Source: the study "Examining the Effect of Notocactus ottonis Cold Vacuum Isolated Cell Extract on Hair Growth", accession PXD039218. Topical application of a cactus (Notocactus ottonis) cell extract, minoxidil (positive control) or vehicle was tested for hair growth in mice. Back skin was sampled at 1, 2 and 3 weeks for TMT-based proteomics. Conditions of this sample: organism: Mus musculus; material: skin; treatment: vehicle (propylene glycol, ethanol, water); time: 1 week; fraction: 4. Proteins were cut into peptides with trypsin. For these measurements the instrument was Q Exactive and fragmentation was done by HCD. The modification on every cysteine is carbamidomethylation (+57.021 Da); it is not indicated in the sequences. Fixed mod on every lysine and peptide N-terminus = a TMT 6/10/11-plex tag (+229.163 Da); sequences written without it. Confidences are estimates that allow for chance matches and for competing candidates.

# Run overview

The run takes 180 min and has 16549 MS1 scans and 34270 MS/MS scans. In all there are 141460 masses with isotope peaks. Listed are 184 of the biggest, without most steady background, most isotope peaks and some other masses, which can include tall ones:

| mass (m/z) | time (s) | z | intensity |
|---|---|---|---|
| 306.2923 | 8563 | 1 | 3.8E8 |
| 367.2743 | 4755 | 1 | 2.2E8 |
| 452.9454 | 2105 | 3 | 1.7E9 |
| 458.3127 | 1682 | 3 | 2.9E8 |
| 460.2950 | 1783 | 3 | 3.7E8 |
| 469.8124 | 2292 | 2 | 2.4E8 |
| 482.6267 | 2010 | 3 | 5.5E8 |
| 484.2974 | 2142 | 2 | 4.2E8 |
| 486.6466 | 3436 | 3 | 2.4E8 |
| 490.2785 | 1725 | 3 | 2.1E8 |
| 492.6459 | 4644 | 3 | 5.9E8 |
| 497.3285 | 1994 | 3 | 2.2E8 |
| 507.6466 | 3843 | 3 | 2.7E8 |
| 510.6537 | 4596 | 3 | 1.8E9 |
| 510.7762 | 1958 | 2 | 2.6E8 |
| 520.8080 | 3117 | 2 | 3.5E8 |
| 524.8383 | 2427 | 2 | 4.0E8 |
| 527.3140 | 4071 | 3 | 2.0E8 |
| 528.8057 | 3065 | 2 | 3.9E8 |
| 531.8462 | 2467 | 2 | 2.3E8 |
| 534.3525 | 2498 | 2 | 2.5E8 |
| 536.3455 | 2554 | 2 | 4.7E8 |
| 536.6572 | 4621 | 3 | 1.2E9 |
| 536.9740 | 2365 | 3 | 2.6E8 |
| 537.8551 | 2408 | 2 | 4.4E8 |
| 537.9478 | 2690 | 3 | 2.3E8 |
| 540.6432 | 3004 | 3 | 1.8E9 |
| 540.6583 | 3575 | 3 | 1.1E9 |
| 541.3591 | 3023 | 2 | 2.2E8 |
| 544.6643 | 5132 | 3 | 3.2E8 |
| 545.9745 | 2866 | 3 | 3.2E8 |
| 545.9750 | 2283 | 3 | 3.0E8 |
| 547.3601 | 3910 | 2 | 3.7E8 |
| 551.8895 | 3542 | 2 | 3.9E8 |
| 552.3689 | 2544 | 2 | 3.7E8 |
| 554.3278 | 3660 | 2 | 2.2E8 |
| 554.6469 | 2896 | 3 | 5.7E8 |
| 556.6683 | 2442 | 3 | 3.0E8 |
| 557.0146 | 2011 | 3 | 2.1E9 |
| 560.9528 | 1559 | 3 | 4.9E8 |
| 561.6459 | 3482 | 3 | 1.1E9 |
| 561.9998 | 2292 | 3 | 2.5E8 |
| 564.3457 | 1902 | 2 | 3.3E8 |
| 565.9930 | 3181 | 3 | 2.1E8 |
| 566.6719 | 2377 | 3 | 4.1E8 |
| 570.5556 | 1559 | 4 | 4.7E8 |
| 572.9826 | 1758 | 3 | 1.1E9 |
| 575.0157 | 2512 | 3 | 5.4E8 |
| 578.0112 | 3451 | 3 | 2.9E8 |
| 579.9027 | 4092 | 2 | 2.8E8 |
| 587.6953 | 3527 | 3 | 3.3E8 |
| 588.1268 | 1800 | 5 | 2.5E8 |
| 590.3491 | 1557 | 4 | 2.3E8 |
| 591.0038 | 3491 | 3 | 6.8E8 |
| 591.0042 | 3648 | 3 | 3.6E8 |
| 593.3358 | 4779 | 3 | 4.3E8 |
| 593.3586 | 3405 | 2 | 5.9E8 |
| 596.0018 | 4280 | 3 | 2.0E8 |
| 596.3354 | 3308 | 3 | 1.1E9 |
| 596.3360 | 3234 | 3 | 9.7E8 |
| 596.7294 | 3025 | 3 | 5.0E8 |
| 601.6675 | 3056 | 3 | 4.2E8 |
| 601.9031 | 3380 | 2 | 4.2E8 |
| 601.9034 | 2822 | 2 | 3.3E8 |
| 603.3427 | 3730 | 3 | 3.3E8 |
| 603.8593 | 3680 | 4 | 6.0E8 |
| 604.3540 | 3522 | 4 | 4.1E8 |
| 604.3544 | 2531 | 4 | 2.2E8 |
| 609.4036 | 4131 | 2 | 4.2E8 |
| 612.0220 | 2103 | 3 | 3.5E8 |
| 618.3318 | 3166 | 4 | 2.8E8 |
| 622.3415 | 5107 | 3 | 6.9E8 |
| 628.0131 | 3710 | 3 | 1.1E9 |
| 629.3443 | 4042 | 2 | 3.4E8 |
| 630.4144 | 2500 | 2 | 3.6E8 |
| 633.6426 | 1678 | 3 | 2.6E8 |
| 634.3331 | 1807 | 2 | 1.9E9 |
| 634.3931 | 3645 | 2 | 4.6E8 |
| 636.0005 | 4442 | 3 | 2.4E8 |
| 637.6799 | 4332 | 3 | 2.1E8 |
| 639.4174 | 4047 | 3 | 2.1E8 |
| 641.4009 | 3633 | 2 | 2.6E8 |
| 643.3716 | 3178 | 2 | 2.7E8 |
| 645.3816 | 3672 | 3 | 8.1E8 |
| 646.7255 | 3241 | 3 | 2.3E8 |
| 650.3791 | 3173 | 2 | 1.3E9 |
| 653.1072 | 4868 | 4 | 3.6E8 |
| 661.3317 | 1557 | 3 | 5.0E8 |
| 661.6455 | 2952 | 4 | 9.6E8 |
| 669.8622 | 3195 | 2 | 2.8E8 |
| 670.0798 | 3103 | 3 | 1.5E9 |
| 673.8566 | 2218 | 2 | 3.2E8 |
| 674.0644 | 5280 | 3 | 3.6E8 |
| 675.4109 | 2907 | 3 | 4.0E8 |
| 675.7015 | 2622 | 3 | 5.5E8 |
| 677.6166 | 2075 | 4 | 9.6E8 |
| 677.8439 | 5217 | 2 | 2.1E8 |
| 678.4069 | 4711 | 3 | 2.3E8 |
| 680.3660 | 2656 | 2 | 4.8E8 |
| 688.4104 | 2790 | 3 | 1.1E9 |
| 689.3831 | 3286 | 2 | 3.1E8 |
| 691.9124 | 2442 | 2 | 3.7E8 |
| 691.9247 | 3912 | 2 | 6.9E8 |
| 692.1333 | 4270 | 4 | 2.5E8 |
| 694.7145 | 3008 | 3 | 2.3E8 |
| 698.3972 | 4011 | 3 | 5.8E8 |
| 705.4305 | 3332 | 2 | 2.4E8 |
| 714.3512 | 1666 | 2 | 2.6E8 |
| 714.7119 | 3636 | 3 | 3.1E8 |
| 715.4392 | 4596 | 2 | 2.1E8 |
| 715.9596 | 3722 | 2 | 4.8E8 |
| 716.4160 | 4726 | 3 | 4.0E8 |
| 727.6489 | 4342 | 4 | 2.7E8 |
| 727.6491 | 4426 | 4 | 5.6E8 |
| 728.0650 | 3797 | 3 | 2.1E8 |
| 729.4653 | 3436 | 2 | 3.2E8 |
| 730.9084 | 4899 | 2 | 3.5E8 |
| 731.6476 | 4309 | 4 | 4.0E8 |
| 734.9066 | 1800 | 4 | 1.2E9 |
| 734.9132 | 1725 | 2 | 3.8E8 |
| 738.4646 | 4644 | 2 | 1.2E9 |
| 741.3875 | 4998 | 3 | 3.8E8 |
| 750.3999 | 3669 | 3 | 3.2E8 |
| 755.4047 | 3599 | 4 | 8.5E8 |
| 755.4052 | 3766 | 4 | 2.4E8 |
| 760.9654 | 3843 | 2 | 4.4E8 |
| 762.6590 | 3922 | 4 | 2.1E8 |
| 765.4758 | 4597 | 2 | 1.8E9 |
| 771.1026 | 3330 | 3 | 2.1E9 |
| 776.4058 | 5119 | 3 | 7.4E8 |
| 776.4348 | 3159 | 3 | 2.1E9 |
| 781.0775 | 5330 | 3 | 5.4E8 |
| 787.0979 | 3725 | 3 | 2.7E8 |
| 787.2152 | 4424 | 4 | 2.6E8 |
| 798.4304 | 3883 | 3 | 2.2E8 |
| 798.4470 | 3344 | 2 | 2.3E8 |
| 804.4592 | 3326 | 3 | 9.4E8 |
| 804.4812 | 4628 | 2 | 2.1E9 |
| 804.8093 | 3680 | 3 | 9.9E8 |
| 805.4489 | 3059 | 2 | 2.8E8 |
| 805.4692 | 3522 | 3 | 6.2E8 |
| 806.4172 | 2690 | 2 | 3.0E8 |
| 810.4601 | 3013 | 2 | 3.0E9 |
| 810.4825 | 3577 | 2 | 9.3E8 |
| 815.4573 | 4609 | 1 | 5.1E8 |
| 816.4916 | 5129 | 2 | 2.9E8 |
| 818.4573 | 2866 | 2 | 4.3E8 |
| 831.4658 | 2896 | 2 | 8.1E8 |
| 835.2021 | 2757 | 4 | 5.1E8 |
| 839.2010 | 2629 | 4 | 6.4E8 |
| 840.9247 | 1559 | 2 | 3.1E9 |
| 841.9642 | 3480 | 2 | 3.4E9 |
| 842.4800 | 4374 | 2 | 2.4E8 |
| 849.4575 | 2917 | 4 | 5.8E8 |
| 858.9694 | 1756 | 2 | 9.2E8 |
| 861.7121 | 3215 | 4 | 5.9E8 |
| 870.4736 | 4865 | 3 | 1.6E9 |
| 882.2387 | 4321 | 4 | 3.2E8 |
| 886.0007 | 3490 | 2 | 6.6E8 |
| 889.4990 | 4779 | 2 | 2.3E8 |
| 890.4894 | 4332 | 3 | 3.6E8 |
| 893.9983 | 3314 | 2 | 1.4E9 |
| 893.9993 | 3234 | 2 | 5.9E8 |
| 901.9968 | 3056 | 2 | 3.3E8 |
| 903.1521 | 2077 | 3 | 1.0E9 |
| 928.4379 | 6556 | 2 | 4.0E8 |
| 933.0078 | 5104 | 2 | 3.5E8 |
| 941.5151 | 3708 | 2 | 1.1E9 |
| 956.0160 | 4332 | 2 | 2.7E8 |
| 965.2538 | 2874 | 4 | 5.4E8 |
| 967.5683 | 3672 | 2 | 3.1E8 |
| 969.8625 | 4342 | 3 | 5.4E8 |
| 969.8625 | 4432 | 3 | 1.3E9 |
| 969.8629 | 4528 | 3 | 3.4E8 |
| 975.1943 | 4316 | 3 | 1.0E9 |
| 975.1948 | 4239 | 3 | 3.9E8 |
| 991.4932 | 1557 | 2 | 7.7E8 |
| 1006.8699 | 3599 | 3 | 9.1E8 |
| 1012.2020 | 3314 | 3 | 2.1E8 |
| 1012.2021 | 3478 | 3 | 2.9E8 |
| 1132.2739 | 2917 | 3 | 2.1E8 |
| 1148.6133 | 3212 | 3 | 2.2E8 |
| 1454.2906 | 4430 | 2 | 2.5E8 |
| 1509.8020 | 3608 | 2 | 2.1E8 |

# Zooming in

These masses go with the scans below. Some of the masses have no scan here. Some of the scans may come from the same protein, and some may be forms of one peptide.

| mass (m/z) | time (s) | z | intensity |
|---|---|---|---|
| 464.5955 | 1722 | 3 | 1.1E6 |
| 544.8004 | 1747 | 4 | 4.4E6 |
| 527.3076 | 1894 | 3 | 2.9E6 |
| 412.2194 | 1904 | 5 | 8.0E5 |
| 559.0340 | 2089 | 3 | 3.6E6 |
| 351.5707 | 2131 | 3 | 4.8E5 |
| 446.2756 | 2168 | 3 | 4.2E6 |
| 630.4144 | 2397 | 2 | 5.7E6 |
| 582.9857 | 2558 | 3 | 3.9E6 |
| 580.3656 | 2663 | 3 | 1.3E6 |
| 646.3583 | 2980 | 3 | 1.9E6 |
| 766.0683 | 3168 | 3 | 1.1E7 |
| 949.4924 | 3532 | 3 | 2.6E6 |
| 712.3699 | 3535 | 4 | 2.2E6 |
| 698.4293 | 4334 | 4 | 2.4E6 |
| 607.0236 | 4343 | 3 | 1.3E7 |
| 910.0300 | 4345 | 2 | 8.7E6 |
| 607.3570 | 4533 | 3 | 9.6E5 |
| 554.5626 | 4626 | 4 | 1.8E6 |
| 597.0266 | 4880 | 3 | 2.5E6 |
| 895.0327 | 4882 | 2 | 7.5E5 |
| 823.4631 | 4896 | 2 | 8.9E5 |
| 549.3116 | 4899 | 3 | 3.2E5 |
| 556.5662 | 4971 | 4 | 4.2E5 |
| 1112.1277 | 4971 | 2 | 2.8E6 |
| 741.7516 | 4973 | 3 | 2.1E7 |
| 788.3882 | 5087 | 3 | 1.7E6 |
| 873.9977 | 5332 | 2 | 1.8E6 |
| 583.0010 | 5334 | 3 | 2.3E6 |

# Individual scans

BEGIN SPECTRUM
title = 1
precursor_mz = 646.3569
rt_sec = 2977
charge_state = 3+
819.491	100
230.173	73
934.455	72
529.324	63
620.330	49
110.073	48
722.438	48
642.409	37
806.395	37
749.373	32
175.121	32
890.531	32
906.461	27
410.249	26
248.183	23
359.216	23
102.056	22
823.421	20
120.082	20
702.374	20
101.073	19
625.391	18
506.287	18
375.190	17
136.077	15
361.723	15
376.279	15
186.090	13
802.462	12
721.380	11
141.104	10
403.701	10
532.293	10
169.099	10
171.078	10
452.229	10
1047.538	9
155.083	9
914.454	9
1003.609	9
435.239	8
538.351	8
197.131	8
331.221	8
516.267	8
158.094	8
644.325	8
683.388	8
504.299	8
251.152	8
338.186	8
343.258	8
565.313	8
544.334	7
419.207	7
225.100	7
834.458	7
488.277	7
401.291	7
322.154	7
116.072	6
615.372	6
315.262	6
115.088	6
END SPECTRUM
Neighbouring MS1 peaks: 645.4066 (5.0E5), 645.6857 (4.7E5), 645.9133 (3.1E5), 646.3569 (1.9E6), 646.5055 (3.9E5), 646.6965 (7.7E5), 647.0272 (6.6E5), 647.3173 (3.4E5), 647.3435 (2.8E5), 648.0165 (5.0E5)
Candidate: EFNEGQIAPPSHLIR, high, 99%
Peak identities: 101.073 (imm(Q)), 102.056 (imm(E)), 110.073 (imm(H)), 120.082 (imm(F)), 141.104 (int(AP-CO)), 158.094 (y1-NH3), 169.099 (int(AP)), 175.121 (y1), 186.090 (int(GQ)), 225.100 (int(SH)), 230.173 (whole tag), 251.152 (int(HL)), 322.154 (int(PSH)), 331.221 (a1), 338.186 (int(SHL)), 359.216 (b1), 361.723 (y6 2+), 401.291 (y3), 410.249 (y7 2+), 419.207 (int(PPSH)), 435.239 (int(PSHL)), 488.277 (b2-H2O), 506.287 (b2), 532.293 (int(PPSHL)), 538.351 (y4), 620.330 (b3), 721.380 (a4), 722.438 (y6), 749.373 (b4), 802.462 (y7-NH3), 806.395 (b5), 819.491 (y7), 890.531 (y8), 906.461 (a6), 934.455 (b6), 1003.609 (y9), 1047.538 (b7)

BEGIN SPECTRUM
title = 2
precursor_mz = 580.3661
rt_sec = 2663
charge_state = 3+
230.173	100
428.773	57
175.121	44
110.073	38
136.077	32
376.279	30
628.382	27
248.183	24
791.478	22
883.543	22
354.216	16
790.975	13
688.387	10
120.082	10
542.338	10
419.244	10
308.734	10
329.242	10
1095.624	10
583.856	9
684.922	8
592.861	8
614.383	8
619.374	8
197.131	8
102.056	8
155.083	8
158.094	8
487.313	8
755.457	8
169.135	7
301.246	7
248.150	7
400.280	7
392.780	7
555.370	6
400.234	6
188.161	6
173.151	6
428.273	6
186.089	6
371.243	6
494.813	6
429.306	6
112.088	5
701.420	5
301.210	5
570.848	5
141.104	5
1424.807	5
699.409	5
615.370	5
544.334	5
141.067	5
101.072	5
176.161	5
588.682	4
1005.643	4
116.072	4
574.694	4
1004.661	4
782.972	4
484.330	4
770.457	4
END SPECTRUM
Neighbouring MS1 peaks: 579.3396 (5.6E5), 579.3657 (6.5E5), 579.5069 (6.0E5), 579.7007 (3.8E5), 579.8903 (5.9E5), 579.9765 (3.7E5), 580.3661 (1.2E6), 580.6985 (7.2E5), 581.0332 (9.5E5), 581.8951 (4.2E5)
Candidate: GKPDLNTALPVR, high, 99%
Peak identities: 112.088 (imm(R-NH3)), 158.094 (y1-NH3), 175.121 (y1), 230.173 (whole tag), 354.216 (y3-NH3), 371.243 (y3), 428.773 (b4 2+), 484.330 (y4), 542.338 (b6 2+), 555.370 (y5), 574.694 (precursor-NH3 3+), 583.856 (b7-H2O 2+), 592.861 (b7 2+), 619.374 (b8-H2O 2+), 628.382 (b8 2+), 684.922 (b9 2+), 770.457 (y7), 883.543 (y8), 1095.624 (y10)

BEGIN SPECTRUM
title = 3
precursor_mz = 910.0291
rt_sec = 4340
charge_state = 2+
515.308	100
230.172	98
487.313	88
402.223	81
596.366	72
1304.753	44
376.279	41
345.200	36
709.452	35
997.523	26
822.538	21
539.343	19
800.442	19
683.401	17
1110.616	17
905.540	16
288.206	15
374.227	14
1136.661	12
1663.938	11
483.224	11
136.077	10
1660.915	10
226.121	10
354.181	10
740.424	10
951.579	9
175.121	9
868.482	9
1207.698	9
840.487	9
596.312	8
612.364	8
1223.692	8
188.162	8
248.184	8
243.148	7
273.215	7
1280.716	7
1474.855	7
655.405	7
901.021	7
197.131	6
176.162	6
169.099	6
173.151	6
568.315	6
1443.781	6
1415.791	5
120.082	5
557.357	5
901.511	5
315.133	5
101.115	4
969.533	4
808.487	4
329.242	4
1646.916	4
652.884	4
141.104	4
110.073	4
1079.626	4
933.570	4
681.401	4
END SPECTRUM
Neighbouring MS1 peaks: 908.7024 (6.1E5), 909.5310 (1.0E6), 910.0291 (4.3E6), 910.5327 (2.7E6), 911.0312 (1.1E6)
Candidate: DGLPAGQELLGYK, high, 99%
Peak identities: 136.077 (imm(Y)), 141.104 (int(PA-CO)), 169.099 (int(PA)), 226.121 (int(PAG)), 230.172 (whole tag), 315.133 (int(GQE)), 345.200 (b1), 354.181 (int(PAGQ)), 374.227 (a2), 376.279 (y1), 402.223 (b2), 483.224 (int(PAGQE)), 487.313 (a3), 515.308 (b3), 539.343 (y2), 596.312 (int(PAGQEL)), 596.366 (y3), 612.364 (b4), 652.884 (y10 2+), 655.405 (a5), 683.401 (b5), 709.452 (y4), 740.424 (b6), 822.538 (y5), 840.487 (a7), 868.482 (b7), 901.021 (precursor-H2O 2+), 901.511 (precursor-NH3 2+), 933.570 (y6-H2O), 951.579 (y6), 969.533 (a8), 997.523 (b8), 1110.616 (b9), 1136.661 (y8), 1207.698 (y9), 1223.692 (b10), 1280.716 (b11), 1304.753 (y10), 1415.791 (a12), 1443.781 (b12), 1474.855 (y12)

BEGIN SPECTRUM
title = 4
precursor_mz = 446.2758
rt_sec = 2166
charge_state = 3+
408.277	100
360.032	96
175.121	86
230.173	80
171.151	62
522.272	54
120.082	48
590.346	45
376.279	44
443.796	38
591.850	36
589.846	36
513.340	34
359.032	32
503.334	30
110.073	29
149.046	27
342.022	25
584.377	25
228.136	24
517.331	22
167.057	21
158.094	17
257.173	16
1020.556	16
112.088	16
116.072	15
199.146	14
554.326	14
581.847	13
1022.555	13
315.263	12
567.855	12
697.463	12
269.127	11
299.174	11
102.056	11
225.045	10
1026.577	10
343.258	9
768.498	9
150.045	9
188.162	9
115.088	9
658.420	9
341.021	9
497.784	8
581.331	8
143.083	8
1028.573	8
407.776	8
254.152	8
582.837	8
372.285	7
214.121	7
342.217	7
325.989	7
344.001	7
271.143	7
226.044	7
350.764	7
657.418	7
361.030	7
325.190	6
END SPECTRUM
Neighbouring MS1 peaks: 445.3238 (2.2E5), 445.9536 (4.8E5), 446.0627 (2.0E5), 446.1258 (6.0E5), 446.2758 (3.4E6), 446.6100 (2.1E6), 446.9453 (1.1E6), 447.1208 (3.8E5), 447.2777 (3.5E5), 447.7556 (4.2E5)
Candidate: IKDAFER, high, 99%
Peak identities: 102.056 (imm(E)), 112.088 (imm(R-NH3)), 120.082 (imm(F)), 158.094 (y1-NH3), 175.121 (y1), 230.173 (whole tag), 315.263 (a1), 343.258 (b1), 350.764 (b2 2+), 408.277 (b3 2+), 443.796 (b4 2+), 497.784 (y6 2+), 517.331 (b5 2+), 522.272 (y4)

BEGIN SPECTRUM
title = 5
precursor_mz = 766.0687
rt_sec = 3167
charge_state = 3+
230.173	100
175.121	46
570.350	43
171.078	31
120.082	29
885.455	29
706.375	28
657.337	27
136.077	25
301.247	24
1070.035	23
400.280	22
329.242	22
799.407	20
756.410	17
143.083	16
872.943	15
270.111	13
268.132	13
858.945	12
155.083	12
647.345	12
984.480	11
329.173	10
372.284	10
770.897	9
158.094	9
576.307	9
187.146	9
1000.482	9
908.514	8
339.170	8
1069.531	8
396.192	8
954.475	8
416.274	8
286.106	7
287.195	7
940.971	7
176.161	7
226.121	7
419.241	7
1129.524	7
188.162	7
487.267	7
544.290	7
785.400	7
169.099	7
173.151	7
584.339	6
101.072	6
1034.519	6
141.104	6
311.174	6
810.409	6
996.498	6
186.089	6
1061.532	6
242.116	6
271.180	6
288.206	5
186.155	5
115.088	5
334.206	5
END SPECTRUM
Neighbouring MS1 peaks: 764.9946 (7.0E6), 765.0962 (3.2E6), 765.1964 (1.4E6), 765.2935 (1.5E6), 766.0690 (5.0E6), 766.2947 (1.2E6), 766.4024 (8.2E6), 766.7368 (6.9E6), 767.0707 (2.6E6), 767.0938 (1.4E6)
Candidate: VSCAYKEDEGFYTIR, high, 99%
Peak identities: 120.082 (imm(F)), 136.077 (imm(Y)), 158.094 (y1-NH3), 175.121 (y1), 230.173 (whole tag), 271.180 (y2-NH3), 288.206 (y2), 301.247 (a1), 329.242 (b1), 416.274 (b2), 576.307 (b3), 584.339 (b6 2+), 647.345 (b4), 706.375 (b8 2+), 756.410 (y6), 770.897 (b9 2+), 799.407 (b10 2+), 810.409 (b5), 872.943 (b11 2+), 885.455 (y7), 940.971 (y13 2+), 954.475 (b12 2+), 984.480 (y14 2+), 1000.482 (y8), 1129.524 (y9)

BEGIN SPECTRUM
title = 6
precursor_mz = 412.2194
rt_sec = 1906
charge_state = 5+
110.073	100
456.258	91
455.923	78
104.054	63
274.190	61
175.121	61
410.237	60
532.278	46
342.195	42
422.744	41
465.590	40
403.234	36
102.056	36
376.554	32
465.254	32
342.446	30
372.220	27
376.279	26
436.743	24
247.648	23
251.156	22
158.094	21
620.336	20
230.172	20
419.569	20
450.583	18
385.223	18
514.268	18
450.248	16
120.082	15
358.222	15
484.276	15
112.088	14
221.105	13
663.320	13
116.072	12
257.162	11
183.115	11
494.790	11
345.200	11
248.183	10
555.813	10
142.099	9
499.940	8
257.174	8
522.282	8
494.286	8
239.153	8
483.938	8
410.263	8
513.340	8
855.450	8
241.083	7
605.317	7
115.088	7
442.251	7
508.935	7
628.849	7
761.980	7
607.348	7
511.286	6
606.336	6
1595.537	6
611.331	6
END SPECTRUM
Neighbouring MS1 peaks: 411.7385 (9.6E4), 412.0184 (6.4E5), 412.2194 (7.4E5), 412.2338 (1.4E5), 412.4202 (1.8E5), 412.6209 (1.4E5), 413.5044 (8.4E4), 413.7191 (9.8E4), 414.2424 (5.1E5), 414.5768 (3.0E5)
Candidate: DRLEEVREHMEEVR selected as M+1, high, 99%
Peak identities: 102.056 (imm(E)), 104.054 (imm(M)), 110.073 (imm(H)), 112.088 (imm(R-NH3)), 158.094 (y1-NH3), 175.121 (y1), 230.172 (whole tag), 251.156 (b2 2+), 257.162 (y2-NH3), 274.190 (y2), 345.200 (b1), 372.220 (b4 2+), 376.554 (b7 3+), 385.223 (y3-H2O), 403.234 (y3), 419.569 (b8 3+), 436.743 (b5 2+), 465.254 (b9 3+), 465.590 (b9 3+ M+1), 484.276 (b2-NH3), 508.935 (b10 3+), 514.268 (y4-H2O), 522.282 (int(VREH)), 532.278 (y4), 555.813 (b7-NH3 2+), 620.336 (b8-NH3 2+), 628.849 (b8 2+), 663.320 (y5), 855.450 (b5-NH3)

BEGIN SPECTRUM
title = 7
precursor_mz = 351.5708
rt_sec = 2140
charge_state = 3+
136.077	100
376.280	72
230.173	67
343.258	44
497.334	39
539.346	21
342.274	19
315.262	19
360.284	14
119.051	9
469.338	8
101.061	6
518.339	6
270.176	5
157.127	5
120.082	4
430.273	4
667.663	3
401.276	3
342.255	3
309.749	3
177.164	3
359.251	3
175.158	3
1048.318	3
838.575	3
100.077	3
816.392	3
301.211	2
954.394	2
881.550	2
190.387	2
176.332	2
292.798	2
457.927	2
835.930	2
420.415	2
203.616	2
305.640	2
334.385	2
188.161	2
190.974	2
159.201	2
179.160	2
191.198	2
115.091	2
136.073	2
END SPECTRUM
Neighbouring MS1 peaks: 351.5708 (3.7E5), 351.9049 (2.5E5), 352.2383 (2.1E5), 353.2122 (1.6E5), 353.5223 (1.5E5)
Candidate: no reliable match

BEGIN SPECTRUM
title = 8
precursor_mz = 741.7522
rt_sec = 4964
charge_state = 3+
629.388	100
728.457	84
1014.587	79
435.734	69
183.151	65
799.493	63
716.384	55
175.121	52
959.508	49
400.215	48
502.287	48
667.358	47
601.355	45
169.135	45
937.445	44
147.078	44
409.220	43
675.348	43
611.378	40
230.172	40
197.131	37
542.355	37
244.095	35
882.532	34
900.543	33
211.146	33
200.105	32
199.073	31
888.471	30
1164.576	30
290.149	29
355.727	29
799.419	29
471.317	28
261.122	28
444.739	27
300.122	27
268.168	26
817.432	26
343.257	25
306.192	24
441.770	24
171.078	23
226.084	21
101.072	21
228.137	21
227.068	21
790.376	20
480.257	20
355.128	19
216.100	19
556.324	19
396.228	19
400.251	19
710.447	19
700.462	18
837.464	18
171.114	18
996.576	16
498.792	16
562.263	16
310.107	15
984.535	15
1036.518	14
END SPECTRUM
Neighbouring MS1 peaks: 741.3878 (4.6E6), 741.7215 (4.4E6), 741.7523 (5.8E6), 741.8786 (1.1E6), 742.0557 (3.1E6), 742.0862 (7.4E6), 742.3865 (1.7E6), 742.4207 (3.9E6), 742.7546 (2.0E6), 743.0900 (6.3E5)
Candidate: IQASVATNPIITPVAQENQ, high, 99%
Peak identities: 101.072 (imm(Q)), 147.078 (y1), 230.172 (whole tag), 244.095 (y2-NH3), 261.122 (y2), 268.168 (int(PVA)), 343.257 (b1), 396.228 (int(PVAQ)), 471.317 (b2), 542.355 (b3), 611.378 (b4-H2O), 629.388 (b4), 700.462 (a5), 710.447 (b5-H2O), 728.457 (b5), 799.493 (b6), 882.532 (b7-H2O), 900.543 (b7), 996.576 (b8-H2O), 1014.587 (b8)
Probably co-isolated: GTGGVDTAAVGAVFDISNADR (3+, m/z 741.39): 175.121 (y1), 290.149 (y2), 502.287 (b4), 562.263 (y5), 601.355 (b5), 675.348 (y6), 716.384 (b6), 790.376 (y7), 817.432 (b7), 888.471 (b8), 937.445 (y8), 959.508 (b9), 1036.518 (y9), 1164.576 (y11)

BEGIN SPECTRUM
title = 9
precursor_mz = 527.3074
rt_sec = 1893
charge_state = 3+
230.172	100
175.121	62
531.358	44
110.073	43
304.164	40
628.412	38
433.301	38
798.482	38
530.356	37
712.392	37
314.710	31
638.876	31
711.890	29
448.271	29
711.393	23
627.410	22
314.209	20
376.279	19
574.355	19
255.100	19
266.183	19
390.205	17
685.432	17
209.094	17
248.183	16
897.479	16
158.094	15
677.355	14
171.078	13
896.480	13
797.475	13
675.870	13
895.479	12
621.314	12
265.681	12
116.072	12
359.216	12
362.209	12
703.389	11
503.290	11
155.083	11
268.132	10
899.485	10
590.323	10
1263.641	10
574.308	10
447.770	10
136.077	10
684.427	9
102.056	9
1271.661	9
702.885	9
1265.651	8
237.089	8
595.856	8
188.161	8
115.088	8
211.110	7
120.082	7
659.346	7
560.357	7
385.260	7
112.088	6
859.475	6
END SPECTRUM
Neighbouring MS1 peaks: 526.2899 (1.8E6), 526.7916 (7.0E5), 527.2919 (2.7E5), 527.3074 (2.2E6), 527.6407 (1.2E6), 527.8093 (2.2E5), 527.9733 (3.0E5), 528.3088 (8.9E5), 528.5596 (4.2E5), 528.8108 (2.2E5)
Candidate: CLSSLKEER, high, 99%
Peak identities: 102.056 (imm(E)), 112.088 (imm(R-NH3)), 158.094 (y1-NH3), 175.121 (y1), 230.172 (whole tag), 304.164 (y2), 362.209 (a1), 390.205 (b1), 503.290 (b2), 574.355 (b6 2+), 590.323 (b3), 595.856 (y8 2+), 638.876 (b7 2+), 659.346 (b4-H2O), 677.355 (b4)

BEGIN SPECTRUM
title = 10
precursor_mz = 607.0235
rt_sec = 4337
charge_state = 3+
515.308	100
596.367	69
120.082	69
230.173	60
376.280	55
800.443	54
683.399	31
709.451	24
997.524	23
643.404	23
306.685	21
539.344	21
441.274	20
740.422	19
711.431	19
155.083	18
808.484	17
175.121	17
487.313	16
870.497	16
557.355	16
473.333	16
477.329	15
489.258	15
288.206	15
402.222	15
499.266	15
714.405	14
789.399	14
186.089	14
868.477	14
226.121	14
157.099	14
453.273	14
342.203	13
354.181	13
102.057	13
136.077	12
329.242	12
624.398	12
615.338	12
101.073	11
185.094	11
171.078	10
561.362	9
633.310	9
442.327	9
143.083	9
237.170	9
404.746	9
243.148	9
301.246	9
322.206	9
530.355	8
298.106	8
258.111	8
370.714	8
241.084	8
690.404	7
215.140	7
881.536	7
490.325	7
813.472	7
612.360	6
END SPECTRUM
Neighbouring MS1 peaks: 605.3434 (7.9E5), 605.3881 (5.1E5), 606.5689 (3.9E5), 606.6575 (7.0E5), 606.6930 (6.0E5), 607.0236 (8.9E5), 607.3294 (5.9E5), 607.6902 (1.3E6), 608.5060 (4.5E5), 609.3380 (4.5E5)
The same neutral mass as scan 3, in a different charge state and at about the same time. Shared peaks include scan 3's b5, b6, b7, b8, y1, y2, y3 and y4.
Candidate: DGLPAGQELLGYK, high, 99%
Peak identities: 101.073 (imm(Q)), 102.057 (imm(E)), 136.077 (imm(Y)), 226.121 (int(PAG)), 230.173 (whole tag), 354.181 (int(PAGQ)), 376.280 (y1), 402.222 (b2), 487.313 (a3), 515.308 (b3), 539.344 (y2), 596.367 (y3), 612.360 (b4), 683.399 (b5), 709.451 (y4), 740.422 (b6), 868.477 (b7), 997.524 (b8)

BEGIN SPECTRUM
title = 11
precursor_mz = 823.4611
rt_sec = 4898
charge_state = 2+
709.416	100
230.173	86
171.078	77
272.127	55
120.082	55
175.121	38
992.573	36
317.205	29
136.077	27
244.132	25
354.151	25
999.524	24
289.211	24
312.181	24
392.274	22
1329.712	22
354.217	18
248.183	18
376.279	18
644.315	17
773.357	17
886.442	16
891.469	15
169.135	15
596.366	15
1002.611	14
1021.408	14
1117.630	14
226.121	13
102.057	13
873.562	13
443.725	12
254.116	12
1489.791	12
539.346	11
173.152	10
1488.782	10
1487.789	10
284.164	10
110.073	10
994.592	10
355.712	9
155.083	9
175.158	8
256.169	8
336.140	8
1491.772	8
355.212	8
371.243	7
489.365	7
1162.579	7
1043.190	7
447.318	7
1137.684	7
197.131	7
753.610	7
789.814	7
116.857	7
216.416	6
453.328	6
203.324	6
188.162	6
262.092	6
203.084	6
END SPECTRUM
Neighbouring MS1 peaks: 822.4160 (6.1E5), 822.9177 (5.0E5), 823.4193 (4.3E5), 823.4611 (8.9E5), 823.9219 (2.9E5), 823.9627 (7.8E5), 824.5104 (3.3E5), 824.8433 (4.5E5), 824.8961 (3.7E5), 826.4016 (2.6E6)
Candidate: SPDDELLYLPVR, high, 99%
Peak identities: 102.057 (imm(E)), 136.077 (imm(Y)), 175.121 (y1), 230.173 (whole tag), 289.211 (a1), 317.205 (b1), 354.217 (y3-NH3), 371.243 (y3), 644.315 (b4), 773.357 (b5), 873.562 (y7), 886.442 (b6), 999.524 (b7), 1002.611 (y8), 1117.630 (y9), 1162.579 (b8), 1329.712 (y11)

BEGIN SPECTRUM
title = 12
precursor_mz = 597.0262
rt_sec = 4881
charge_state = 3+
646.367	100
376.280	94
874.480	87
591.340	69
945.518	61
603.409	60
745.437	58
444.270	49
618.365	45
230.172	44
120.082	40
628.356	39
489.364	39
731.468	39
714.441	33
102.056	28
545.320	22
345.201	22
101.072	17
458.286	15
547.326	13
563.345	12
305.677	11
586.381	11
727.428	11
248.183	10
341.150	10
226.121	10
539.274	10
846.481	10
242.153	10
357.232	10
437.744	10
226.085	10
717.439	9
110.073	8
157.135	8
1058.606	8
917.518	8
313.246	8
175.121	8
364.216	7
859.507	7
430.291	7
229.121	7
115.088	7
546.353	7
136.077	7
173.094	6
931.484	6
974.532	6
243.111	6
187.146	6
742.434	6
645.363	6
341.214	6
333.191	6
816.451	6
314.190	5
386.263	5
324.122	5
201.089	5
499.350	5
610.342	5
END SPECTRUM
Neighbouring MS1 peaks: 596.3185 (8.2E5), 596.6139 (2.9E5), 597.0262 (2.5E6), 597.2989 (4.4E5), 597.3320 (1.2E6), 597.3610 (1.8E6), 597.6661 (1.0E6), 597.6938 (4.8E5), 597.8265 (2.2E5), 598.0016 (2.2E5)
Candidate: DLSTVEALQNLK, high, 99%
Peak identities: 101.072 (imm(Q)), 102.056 (imm(E)), 173.094 (int(EA-CO)), 201.089 (int(EA)), 229.121 (int(VE)), 230.172 (whole tag), 242.153 (int(LQ)), 243.111 (int(QN)), 345.201 (b1), 376.280 (y1), 430.291 (a2), 458.286 (b2), 489.364 (y2), 545.320 (b3), 563.345 (y8-H2O 2+), 586.381 (y3-NH3), 603.409 (y3), 628.356 (b4-H2O), 646.367 (b4), 714.441 (y4-NH3), 717.439 (a5), 727.428 (b5-H2O), 731.468 (y4), 745.437 (b5), 846.481 (a6), 874.480 (b6), 917.518 (a7), 945.518 (b7), 1058.606 (b8)
Probably co-isolated: VDFPQDQLATLTGR (3+, m/z 597.33): 175.121 (y1), 333.191 (y3), 444.270 (b2), 547.326 (y5), 591.340 (b3), 618.365 (y6), 816.451 (b5), 859.507 (y8), 931.484 (b6), 974.532 (y9)

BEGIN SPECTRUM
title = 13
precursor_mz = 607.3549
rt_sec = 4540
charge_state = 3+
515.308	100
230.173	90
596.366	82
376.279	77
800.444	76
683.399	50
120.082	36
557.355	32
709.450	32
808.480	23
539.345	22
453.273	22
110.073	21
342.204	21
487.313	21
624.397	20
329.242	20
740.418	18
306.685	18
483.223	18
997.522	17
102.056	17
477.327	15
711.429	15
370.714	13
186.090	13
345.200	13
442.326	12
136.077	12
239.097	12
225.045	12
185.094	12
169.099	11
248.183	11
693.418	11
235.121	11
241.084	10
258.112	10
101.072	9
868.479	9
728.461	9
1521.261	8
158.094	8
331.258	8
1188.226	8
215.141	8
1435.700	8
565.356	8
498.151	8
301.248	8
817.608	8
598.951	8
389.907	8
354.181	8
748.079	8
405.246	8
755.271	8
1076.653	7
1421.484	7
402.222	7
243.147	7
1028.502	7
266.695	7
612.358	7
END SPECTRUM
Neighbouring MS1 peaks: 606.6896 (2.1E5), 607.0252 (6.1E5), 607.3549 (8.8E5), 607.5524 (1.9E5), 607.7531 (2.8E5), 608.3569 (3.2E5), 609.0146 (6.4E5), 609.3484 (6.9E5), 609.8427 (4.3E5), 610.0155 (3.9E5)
Candidate: DGLPAGQELLGYK selected as M+1, high, 99%
Peak identities: 101.072 (imm(Q)), 102.056 (imm(E)), 136.077 (imm(Y)), 230.173 (whole tag), 345.200 (b1), 354.181 (int(PAGQ)), 376.279 (y1), 402.222 (b2), 483.223 (int(PAGQE)), 487.313 (a3), 515.308 (b3), 539.345 (y2), 596.366 (y3), 612.358 (b4), 683.399 (b5), 709.450 (y4), 740.418 (b6), 868.479 (b7), 997.522 (b8)

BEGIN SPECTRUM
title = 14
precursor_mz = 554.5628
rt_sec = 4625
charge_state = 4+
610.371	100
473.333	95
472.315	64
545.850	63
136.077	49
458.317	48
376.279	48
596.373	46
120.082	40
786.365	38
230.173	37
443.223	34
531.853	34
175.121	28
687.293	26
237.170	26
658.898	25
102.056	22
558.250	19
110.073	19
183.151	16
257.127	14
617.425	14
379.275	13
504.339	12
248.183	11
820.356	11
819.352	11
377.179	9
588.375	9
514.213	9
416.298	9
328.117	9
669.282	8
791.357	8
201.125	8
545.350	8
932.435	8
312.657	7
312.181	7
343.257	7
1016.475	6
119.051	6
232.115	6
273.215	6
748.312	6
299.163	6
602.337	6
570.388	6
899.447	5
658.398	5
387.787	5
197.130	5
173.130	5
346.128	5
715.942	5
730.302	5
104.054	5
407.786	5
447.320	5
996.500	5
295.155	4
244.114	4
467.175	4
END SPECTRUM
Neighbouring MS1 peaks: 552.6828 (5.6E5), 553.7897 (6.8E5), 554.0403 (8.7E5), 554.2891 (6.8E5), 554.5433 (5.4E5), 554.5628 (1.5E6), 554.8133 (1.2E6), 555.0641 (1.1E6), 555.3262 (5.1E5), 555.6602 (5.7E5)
Candidate: LKGWFEPIVEDMHR, high, 99%
Peak identities: 102.056 (imm(E)), 104.054 (imm(M)), 110.073 (imm(H)), 120.082 (imm(F)), 175.121 (y1), 230.173 (whole tag), 295.155 (y2-NH3), 312.181 (y2), 343.257 (b1), 379.275 (b3 2+), 443.223 (y3), 472.315 (b4 2+), 545.850 (b5 2+), 558.250 (y4), 610.371 (b6 2+), 658.898 (b7 2+), 669.282 (y5-H2O), 687.293 (y5), 786.365 (y6), 899.447 (y7), 996.500 (y8)

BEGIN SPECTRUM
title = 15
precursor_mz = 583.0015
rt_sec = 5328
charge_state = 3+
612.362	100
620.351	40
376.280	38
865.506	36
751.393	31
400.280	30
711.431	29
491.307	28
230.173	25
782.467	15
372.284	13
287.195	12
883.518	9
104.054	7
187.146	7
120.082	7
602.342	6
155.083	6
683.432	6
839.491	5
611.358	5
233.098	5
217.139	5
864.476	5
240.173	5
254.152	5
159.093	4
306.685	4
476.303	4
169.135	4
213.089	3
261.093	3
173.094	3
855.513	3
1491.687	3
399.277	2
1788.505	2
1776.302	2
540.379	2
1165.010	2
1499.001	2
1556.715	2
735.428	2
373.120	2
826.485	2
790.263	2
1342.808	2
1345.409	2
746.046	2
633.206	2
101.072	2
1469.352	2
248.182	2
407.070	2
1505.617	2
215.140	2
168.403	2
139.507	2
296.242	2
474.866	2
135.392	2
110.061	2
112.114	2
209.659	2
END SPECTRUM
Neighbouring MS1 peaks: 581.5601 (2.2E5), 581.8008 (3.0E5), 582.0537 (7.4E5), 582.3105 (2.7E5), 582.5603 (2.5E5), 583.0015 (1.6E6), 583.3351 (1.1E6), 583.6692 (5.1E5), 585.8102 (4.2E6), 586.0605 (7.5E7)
Candidate: GLPDVATIMEDK, high, 99%
Peak identities: 104.054 (imm(M)), 155.083 (int(AT-H2O)), 173.094 (int(AT)), 187.146 (int(TI-CO)), 213.089 (int(PD)), 215.140 (int(TI)), 230.173 (whole tag), 233.098 (int(ME-CO)), 261.093 (int(ME)), 287.195 (b1), 372.284 (a2), 376.280 (y1), 400.280 (b2), 491.307 (y2), 602.342 (y3-H2O), 612.362 (b4), 620.351 (y3), 683.432 (a5), 711.431 (b5), 751.393 (y4), 782.467 (b6), 864.476 (y5), 865.506 (b7-H2O), 883.518 (b7)

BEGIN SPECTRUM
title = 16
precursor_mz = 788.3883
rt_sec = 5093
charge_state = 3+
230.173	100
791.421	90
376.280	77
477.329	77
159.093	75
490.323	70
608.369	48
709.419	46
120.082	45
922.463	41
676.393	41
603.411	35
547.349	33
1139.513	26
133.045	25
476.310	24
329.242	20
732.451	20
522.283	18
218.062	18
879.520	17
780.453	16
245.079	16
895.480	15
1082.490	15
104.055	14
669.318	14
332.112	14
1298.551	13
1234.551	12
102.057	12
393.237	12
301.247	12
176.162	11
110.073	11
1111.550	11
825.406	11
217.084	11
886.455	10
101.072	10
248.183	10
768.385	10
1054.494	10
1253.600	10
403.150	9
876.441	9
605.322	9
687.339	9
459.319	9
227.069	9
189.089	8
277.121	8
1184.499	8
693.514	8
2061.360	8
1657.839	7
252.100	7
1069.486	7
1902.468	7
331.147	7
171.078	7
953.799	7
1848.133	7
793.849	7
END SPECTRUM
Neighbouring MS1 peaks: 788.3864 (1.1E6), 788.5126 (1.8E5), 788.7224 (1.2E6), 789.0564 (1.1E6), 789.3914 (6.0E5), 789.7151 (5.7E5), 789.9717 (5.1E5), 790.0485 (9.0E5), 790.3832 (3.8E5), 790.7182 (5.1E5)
Candidate: YEM[Oxidation]VGDEDNWFEINK, high, 99%
Peak identities: 102.057 (imm(E)), 104.055 (imm(M)), 120.082 (imm(F)), 159.093 (imm(W)), 230.173 (whole tag), 376.280 (y1), 393.237 (b1), 490.323 (y2), 522.283 (b2), 603.411 (y3), 605.322 (b3-CH4SO), 669.318 (b3), 732.451 (y4), 768.385 (b4), 825.406 (b5), 876.441 (b6-CH4SO), 879.520 (y5), 1069.486 (b7), 1184.499 (b8), 1234.551 (b9-CH4SO), 1298.551 (b9)

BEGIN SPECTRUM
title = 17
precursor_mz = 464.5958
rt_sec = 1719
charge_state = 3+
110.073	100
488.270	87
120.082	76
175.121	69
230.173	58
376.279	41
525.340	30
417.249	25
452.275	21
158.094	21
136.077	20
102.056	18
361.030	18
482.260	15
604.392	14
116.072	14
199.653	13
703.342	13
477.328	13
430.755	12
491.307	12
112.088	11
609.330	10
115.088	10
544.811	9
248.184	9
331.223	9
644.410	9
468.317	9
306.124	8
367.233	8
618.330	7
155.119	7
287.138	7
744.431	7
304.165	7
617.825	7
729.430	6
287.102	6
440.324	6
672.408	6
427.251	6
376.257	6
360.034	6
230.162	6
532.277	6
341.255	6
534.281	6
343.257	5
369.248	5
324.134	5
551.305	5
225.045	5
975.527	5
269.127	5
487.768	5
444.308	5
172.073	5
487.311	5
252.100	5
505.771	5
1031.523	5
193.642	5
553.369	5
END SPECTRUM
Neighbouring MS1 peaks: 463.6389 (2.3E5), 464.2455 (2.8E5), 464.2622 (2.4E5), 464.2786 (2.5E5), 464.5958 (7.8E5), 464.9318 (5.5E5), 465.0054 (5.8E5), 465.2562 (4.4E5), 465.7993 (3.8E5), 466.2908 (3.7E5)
Candidate: RVGFGNDLER, high, 99%
Peak identities: 102.056 (imm(E)), 112.088 (imm(R-NH3)), 120.082 (imm(F)), 158.094 (y1-NH3), 172.073 (int(GN)), 175.121 (y1), 193.642 (b1 2+), 230.173 (whole tag), 287.102 (int(GND)), 287.138 (y2-NH3), 304.165 (y2), 417.249 (y3), 430.755 (b6 2+), 468.317 (b2-NH3), 488.270 (b7 2+), 525.340 (b3-NH3), 532.277 (y4), 544.811 (b8 2+), 609.330 (b9 2+), 672.408 (b4-NH3), 703.342 (y6), 729.430 (b5-NH3), 975.527 (b7)

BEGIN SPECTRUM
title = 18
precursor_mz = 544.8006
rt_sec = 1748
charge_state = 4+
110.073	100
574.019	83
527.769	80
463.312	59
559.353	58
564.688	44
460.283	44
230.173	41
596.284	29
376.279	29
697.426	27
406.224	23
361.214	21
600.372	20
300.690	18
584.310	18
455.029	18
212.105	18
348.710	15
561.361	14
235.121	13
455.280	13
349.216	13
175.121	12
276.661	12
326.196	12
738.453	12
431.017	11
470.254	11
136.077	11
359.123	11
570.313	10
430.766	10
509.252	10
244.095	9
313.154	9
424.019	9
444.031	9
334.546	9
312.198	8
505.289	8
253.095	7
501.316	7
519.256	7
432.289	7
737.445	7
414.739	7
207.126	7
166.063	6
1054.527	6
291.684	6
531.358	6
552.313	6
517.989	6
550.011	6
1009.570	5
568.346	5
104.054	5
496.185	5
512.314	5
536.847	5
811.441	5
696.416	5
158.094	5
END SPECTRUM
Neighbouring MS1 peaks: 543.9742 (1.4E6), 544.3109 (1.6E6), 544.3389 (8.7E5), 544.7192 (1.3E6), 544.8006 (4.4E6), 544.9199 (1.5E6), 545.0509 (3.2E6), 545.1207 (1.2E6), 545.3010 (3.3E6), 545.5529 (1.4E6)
Candidate: MVVHDQDLPNTPHSK, high, 99%
Peak identities: 104.054 (imm(M)), 110.073 (imm(H)), 207.126 (int(PH-CO)), 212.105 (int(PN)), 230.173 (whole tag), 235.121 (int(PH)), 244.095 (int(DQ)), 253.095 (int(HD)), 291.684 (y3-H2O 2+), 300.690 (y3 2+), 313.154 (int(PNT)), 348.710 (b4 2+), 349.216 (y4 2+), 359.123 (int(DQD)), 361.214 (b1), 376.279 (y1), 406.224 (b5 2+), 432.289 (a2), 460.283 (b2), 463.312 (y2), 470.254 (b6 2+), 496.185 (int(HDQD)), 505.289 (y7 2+), 519.256 (b7-NH3 2+), 527.769 (b7 2+), 531.358 (a3), 559.353 (b3), 584.310 (b8 2+), 600.372 (y3), 696.416 (b4), 697.426 (y4), 811.441 (b5), 1009.570 (y7), 1054.527 (b7)

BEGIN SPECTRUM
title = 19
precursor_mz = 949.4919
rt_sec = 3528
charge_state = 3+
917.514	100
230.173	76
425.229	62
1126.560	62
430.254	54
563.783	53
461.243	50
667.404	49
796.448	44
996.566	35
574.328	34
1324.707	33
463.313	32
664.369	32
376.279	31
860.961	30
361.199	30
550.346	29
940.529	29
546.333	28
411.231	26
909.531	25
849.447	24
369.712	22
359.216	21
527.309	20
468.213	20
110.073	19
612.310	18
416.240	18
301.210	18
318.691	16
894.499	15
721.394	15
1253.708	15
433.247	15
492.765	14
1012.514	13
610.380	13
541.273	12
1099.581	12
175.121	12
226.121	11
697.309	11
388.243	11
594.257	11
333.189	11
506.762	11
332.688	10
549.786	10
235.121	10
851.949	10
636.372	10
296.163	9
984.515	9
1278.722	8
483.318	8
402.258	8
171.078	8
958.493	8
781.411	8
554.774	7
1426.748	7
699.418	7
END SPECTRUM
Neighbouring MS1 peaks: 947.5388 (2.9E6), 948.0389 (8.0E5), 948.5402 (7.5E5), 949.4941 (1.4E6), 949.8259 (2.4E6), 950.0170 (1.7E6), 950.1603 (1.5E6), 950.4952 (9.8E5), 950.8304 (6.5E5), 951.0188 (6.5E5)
Candidate: EAPHGQYNPPTGDGSLSIEGFSK, high, 99%
Peak identities: 110.073 (imm(H)), 230.173 (whole tag), 235.121 (int(PH)), 296.163 (int(PPT)), 332.688 (b4 2+), 359.216 (b1), 361.199 (b5 2+), 376.279 (y1), 402.258 (a2), 425.229 (b6 2+), 430.254 (b2), 463.313 (y2), 468.213 (int(PPTGD)), 506.762 (b7 2+), 527.309 (b3), 554.774 (b8-H2O 2+), 563.783 (b8 2+), 610.380 (y3), 612.310 (b9 2+), 636.372 (a4), 664.369 (b4), 667.404 (y4), 697.309 (int(PHGQYN)), 721.394 (b5), 796.448 (y5), 849.447 (b6), 851.949 (y15-H2O 2+), 860.961 (y15 2+), 909.531 (y6), 984.515 (a7), 996.566 (y7), 1012.514 (b7), 1126.560 (b8), 1253.708 (y10)

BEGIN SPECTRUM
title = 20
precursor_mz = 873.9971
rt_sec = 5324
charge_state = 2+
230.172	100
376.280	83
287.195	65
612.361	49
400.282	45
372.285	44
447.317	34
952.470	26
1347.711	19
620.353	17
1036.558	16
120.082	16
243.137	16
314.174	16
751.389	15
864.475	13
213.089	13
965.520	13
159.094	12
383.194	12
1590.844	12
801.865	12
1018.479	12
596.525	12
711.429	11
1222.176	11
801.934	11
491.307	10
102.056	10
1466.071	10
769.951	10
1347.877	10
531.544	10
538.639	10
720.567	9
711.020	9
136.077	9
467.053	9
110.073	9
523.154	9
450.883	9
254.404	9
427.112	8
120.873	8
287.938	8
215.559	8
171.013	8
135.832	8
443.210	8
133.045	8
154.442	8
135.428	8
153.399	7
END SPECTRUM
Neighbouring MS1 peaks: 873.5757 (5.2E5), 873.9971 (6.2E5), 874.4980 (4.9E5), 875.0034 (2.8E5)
The same neutral mass as scan 15, in a different charge state and at about the same time. The peaks in common include that scan's b2, b4, b5, y1, y2, y3, y4 and y5.
Candidate: GLPDVATIMEDK, high, 99%
Peak identities: 102.056 (imm(E)), 213.089 (int(PD)), 230.172 (whole tag), 287.195 (b1), 372.285 (a2), 376.280 (y1), 383.194 (int(PDVA)), 400.282 (b2), 491.307 (y2), 612.361 (b4), 620.353 (y3), 711.429 (b5), 751.389 (y4), 864.475 (y5), 965.520 (y6), 1036.558 (y7), 1347.711 (y10)

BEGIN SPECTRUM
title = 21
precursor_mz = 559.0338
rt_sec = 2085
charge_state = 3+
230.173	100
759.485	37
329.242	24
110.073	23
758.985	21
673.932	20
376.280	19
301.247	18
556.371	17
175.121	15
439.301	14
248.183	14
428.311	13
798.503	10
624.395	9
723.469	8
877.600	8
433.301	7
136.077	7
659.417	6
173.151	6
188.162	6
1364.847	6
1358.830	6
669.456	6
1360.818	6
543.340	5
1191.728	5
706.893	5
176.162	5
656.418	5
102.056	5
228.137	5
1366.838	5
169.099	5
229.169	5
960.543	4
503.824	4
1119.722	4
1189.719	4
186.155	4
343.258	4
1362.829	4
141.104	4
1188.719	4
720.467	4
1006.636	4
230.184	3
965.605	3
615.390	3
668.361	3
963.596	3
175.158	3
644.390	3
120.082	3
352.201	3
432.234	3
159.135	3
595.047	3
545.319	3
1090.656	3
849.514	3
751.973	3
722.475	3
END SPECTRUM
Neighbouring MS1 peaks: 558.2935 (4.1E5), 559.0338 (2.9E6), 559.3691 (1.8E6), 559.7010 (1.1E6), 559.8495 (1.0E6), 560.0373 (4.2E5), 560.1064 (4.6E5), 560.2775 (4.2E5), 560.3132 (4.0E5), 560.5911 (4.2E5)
Candidate: VVQLEGSKK, high, 99%
Peak identities: 102.056 (imm(E)), 230.173 (whole tag), 301.247 (a1), 329.242 (b1), 376.280 (y1), 428.311 (b2), 439.301 (y4 2+), 503.824 (y5 2+), 556.371 (b3), 615.390 (y7-H2O 2+), 624.395 (y7 2+), 669.456 (b4), 673.932 (y8 2+), 798.503 (b5), 877.600 (y4), 1006.636 (y5), 1119.722 (y6)

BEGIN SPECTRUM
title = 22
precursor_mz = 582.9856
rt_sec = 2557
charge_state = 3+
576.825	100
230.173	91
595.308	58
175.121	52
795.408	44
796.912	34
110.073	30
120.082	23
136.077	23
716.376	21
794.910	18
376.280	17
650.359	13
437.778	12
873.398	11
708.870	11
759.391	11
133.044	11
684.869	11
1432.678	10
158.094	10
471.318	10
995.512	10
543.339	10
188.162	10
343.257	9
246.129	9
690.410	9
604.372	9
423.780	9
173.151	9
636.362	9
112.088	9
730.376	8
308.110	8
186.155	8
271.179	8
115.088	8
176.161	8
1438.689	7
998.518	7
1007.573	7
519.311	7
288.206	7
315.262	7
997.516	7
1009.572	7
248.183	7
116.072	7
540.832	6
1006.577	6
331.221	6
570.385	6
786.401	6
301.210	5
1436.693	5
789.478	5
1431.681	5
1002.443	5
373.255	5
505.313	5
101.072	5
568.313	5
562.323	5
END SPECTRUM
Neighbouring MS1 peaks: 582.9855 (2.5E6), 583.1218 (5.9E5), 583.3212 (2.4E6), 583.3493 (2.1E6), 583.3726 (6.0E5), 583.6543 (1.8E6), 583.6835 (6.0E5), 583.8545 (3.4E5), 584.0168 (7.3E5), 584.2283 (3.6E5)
Candidate: TGKEYDFCIR, high, 99%
Peak identities: 112.088 (imm(R-NH3)), 120.082 (imm(F)), 133.044 (imm(C(cam))), 136.077 (imm(Y)), 158.094 (y1-NH3), 175.121 (y1), 230.173 (whole tag), 271.179 (y2-NH3), 288.206 (y2), 331.221 (b1), 373.255 (b3 2+), 437.778 (b4 2+), 519.311 (b5 2+), 568.313 (b6-NH3 2+), 576.825 (b6 2+), 595.308 (y4), 650.359 (b7 2+), 708.870 (y9 2+), 730.376 (b8 2+), 873.398 (y6), 1002.443 (y7)

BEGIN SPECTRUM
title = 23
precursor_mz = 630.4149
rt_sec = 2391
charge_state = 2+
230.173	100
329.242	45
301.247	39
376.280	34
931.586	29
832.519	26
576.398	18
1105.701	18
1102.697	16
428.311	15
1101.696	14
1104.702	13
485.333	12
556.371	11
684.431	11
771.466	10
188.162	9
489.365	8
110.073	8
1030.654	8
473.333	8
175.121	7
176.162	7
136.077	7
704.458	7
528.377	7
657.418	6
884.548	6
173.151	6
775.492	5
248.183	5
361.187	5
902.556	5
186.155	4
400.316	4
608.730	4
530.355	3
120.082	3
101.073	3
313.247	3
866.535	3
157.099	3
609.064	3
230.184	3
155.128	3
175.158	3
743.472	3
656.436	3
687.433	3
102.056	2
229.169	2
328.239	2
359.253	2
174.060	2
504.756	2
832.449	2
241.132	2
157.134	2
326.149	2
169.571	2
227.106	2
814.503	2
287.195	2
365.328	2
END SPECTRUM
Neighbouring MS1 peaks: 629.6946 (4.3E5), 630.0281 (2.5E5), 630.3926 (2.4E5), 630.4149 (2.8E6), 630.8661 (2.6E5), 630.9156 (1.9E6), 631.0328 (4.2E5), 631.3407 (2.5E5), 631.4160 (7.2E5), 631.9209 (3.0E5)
Candidate: VVGAQSLK, high, 99%
Peak identities: 101.073 (imm(Q)), 157.099 (int(VG)), 230.173 (whole tag), 301.247 (a1), 329.242 (b1), 359.253 (y1-NH3), 376.280 (y1), 400.316 (a2), 428.311 (b2), 485.333 (b3), 489.365 (y2), 528.377 (a4), 556.371 (b4), 576.398 (y3), 656.436 (a5), 684.431 (b5), 687.433 (y4-NH3), 704.458 (y4), 743.472 (a6), 771.466 (b6), 775.492 (y5), 814.503 (y6-H2O), 832.519 (y6), 866.535 (b7-H2O), 884.548 (b7), 931.586 (y7)

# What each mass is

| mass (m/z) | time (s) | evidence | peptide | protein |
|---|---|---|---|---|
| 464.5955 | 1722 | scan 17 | RVGFGNDLER | Myom3 |
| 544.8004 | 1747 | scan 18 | MVVHDQDLPNTPHSK | Dsc1 |
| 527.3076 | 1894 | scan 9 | CLSSLKEER | Pgd |
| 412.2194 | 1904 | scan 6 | DRLEEVREHMEEVR selected as M+1 | Apoe |
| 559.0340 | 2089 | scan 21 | VVQLEGSKK | Pgd |
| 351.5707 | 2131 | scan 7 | unknown | - |
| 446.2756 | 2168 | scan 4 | IKDAFER | Pgd |
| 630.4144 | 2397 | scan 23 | VVGAQSLK | Pgd |
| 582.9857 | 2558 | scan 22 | TGKEYDFCIR | Myom3 |
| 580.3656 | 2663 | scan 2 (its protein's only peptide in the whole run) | GKPDLNTALPVR | Mbd3 (rests on one peptide) |
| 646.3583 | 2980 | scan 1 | EFNEGQIAPPSHLIR | Tp63 |
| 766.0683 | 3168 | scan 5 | VSCAYKEDEGFYTIR | Myom3 |
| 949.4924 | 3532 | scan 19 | EAPHGQYNPPTGDGSLSIEGFSK | Myom3 |
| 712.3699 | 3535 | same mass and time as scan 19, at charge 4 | EAPHGQYNPPTGDGSLSIEGFSK | Myom3 |
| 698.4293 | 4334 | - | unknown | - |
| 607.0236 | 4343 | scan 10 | DGLPAGQELLGYK | Dsc1 |
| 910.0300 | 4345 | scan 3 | DGLPAGQELLGYK | Dsc1 |
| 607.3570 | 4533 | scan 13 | DGLPAGQELLGYK selected as M+1 | Dsc1 |
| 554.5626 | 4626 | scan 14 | LKGWFEPIVEDMHR | Apoe |
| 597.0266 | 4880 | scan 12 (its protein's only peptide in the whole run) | DLSTVEALQNLK | Anp32e (rests on one peptide) |
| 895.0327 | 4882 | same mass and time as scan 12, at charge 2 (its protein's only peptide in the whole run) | DLSTVEALQNLK | Anp32e (rests on one peptide) |
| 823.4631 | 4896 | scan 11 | SPDDELLYLPVR | Tp63 |
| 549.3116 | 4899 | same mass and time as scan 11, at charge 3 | SPDDELLYLPVR | Tp63 |
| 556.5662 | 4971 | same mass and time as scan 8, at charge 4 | IQASVATNPIITPVAQENQ | Apoe |
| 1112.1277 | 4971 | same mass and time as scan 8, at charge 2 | IQASVATNPIITPVAQENQ | Apoe |
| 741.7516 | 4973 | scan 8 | IQASVATNPIITPVAQENQ | Apoe |
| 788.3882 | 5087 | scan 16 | YEM[Oxidation]VGDEDNWFEINK | Dsc1 |
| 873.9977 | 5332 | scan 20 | GLPDVATIMEDK | Myom3 |
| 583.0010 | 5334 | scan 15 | GLPDVATIMEDK | Myom3 |

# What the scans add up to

- Scans 1 and 11: 2 peptides of Tumor protein 63 (Tp63, O88898, Mus musculus). These scans cover residues 252-266 and 395-406 of its 680 residues.
- Scans 3, 10, 13, 16 and 18: 3 peptides of Desmocollin-1 (Dsc1, P55849, Mus musculus). These scans cover residues 375-389, 482-494 and 508-522 of its 886 residues.
- Scans 4, 9, 21 and 23: 4 peptides of 6-phosphogluconate dehydrogenase, decarboxylating (Pgd, Q9DCD0, Mus musculus). These scans cover residues 52-59, 289-297, 309-317 and 376-382 of its 483 residues.
- Scans 5, 15, 17, 19, 20 and 22: 5 peptides of Myomesin-3 (Myom3, A2ABU4, Mus musculus). These scans cover residues 101-110, 333-347, 667-676, 1161-1183 and 1341-1352 of its 1439 residues.
- Scans 6, 8 and 14: 3 peptides of Apolipoprotein E (Apoe, P08226, Mus musculus). These scans cover residues 237-250, 271-284 and 293-311 of its 311 residues.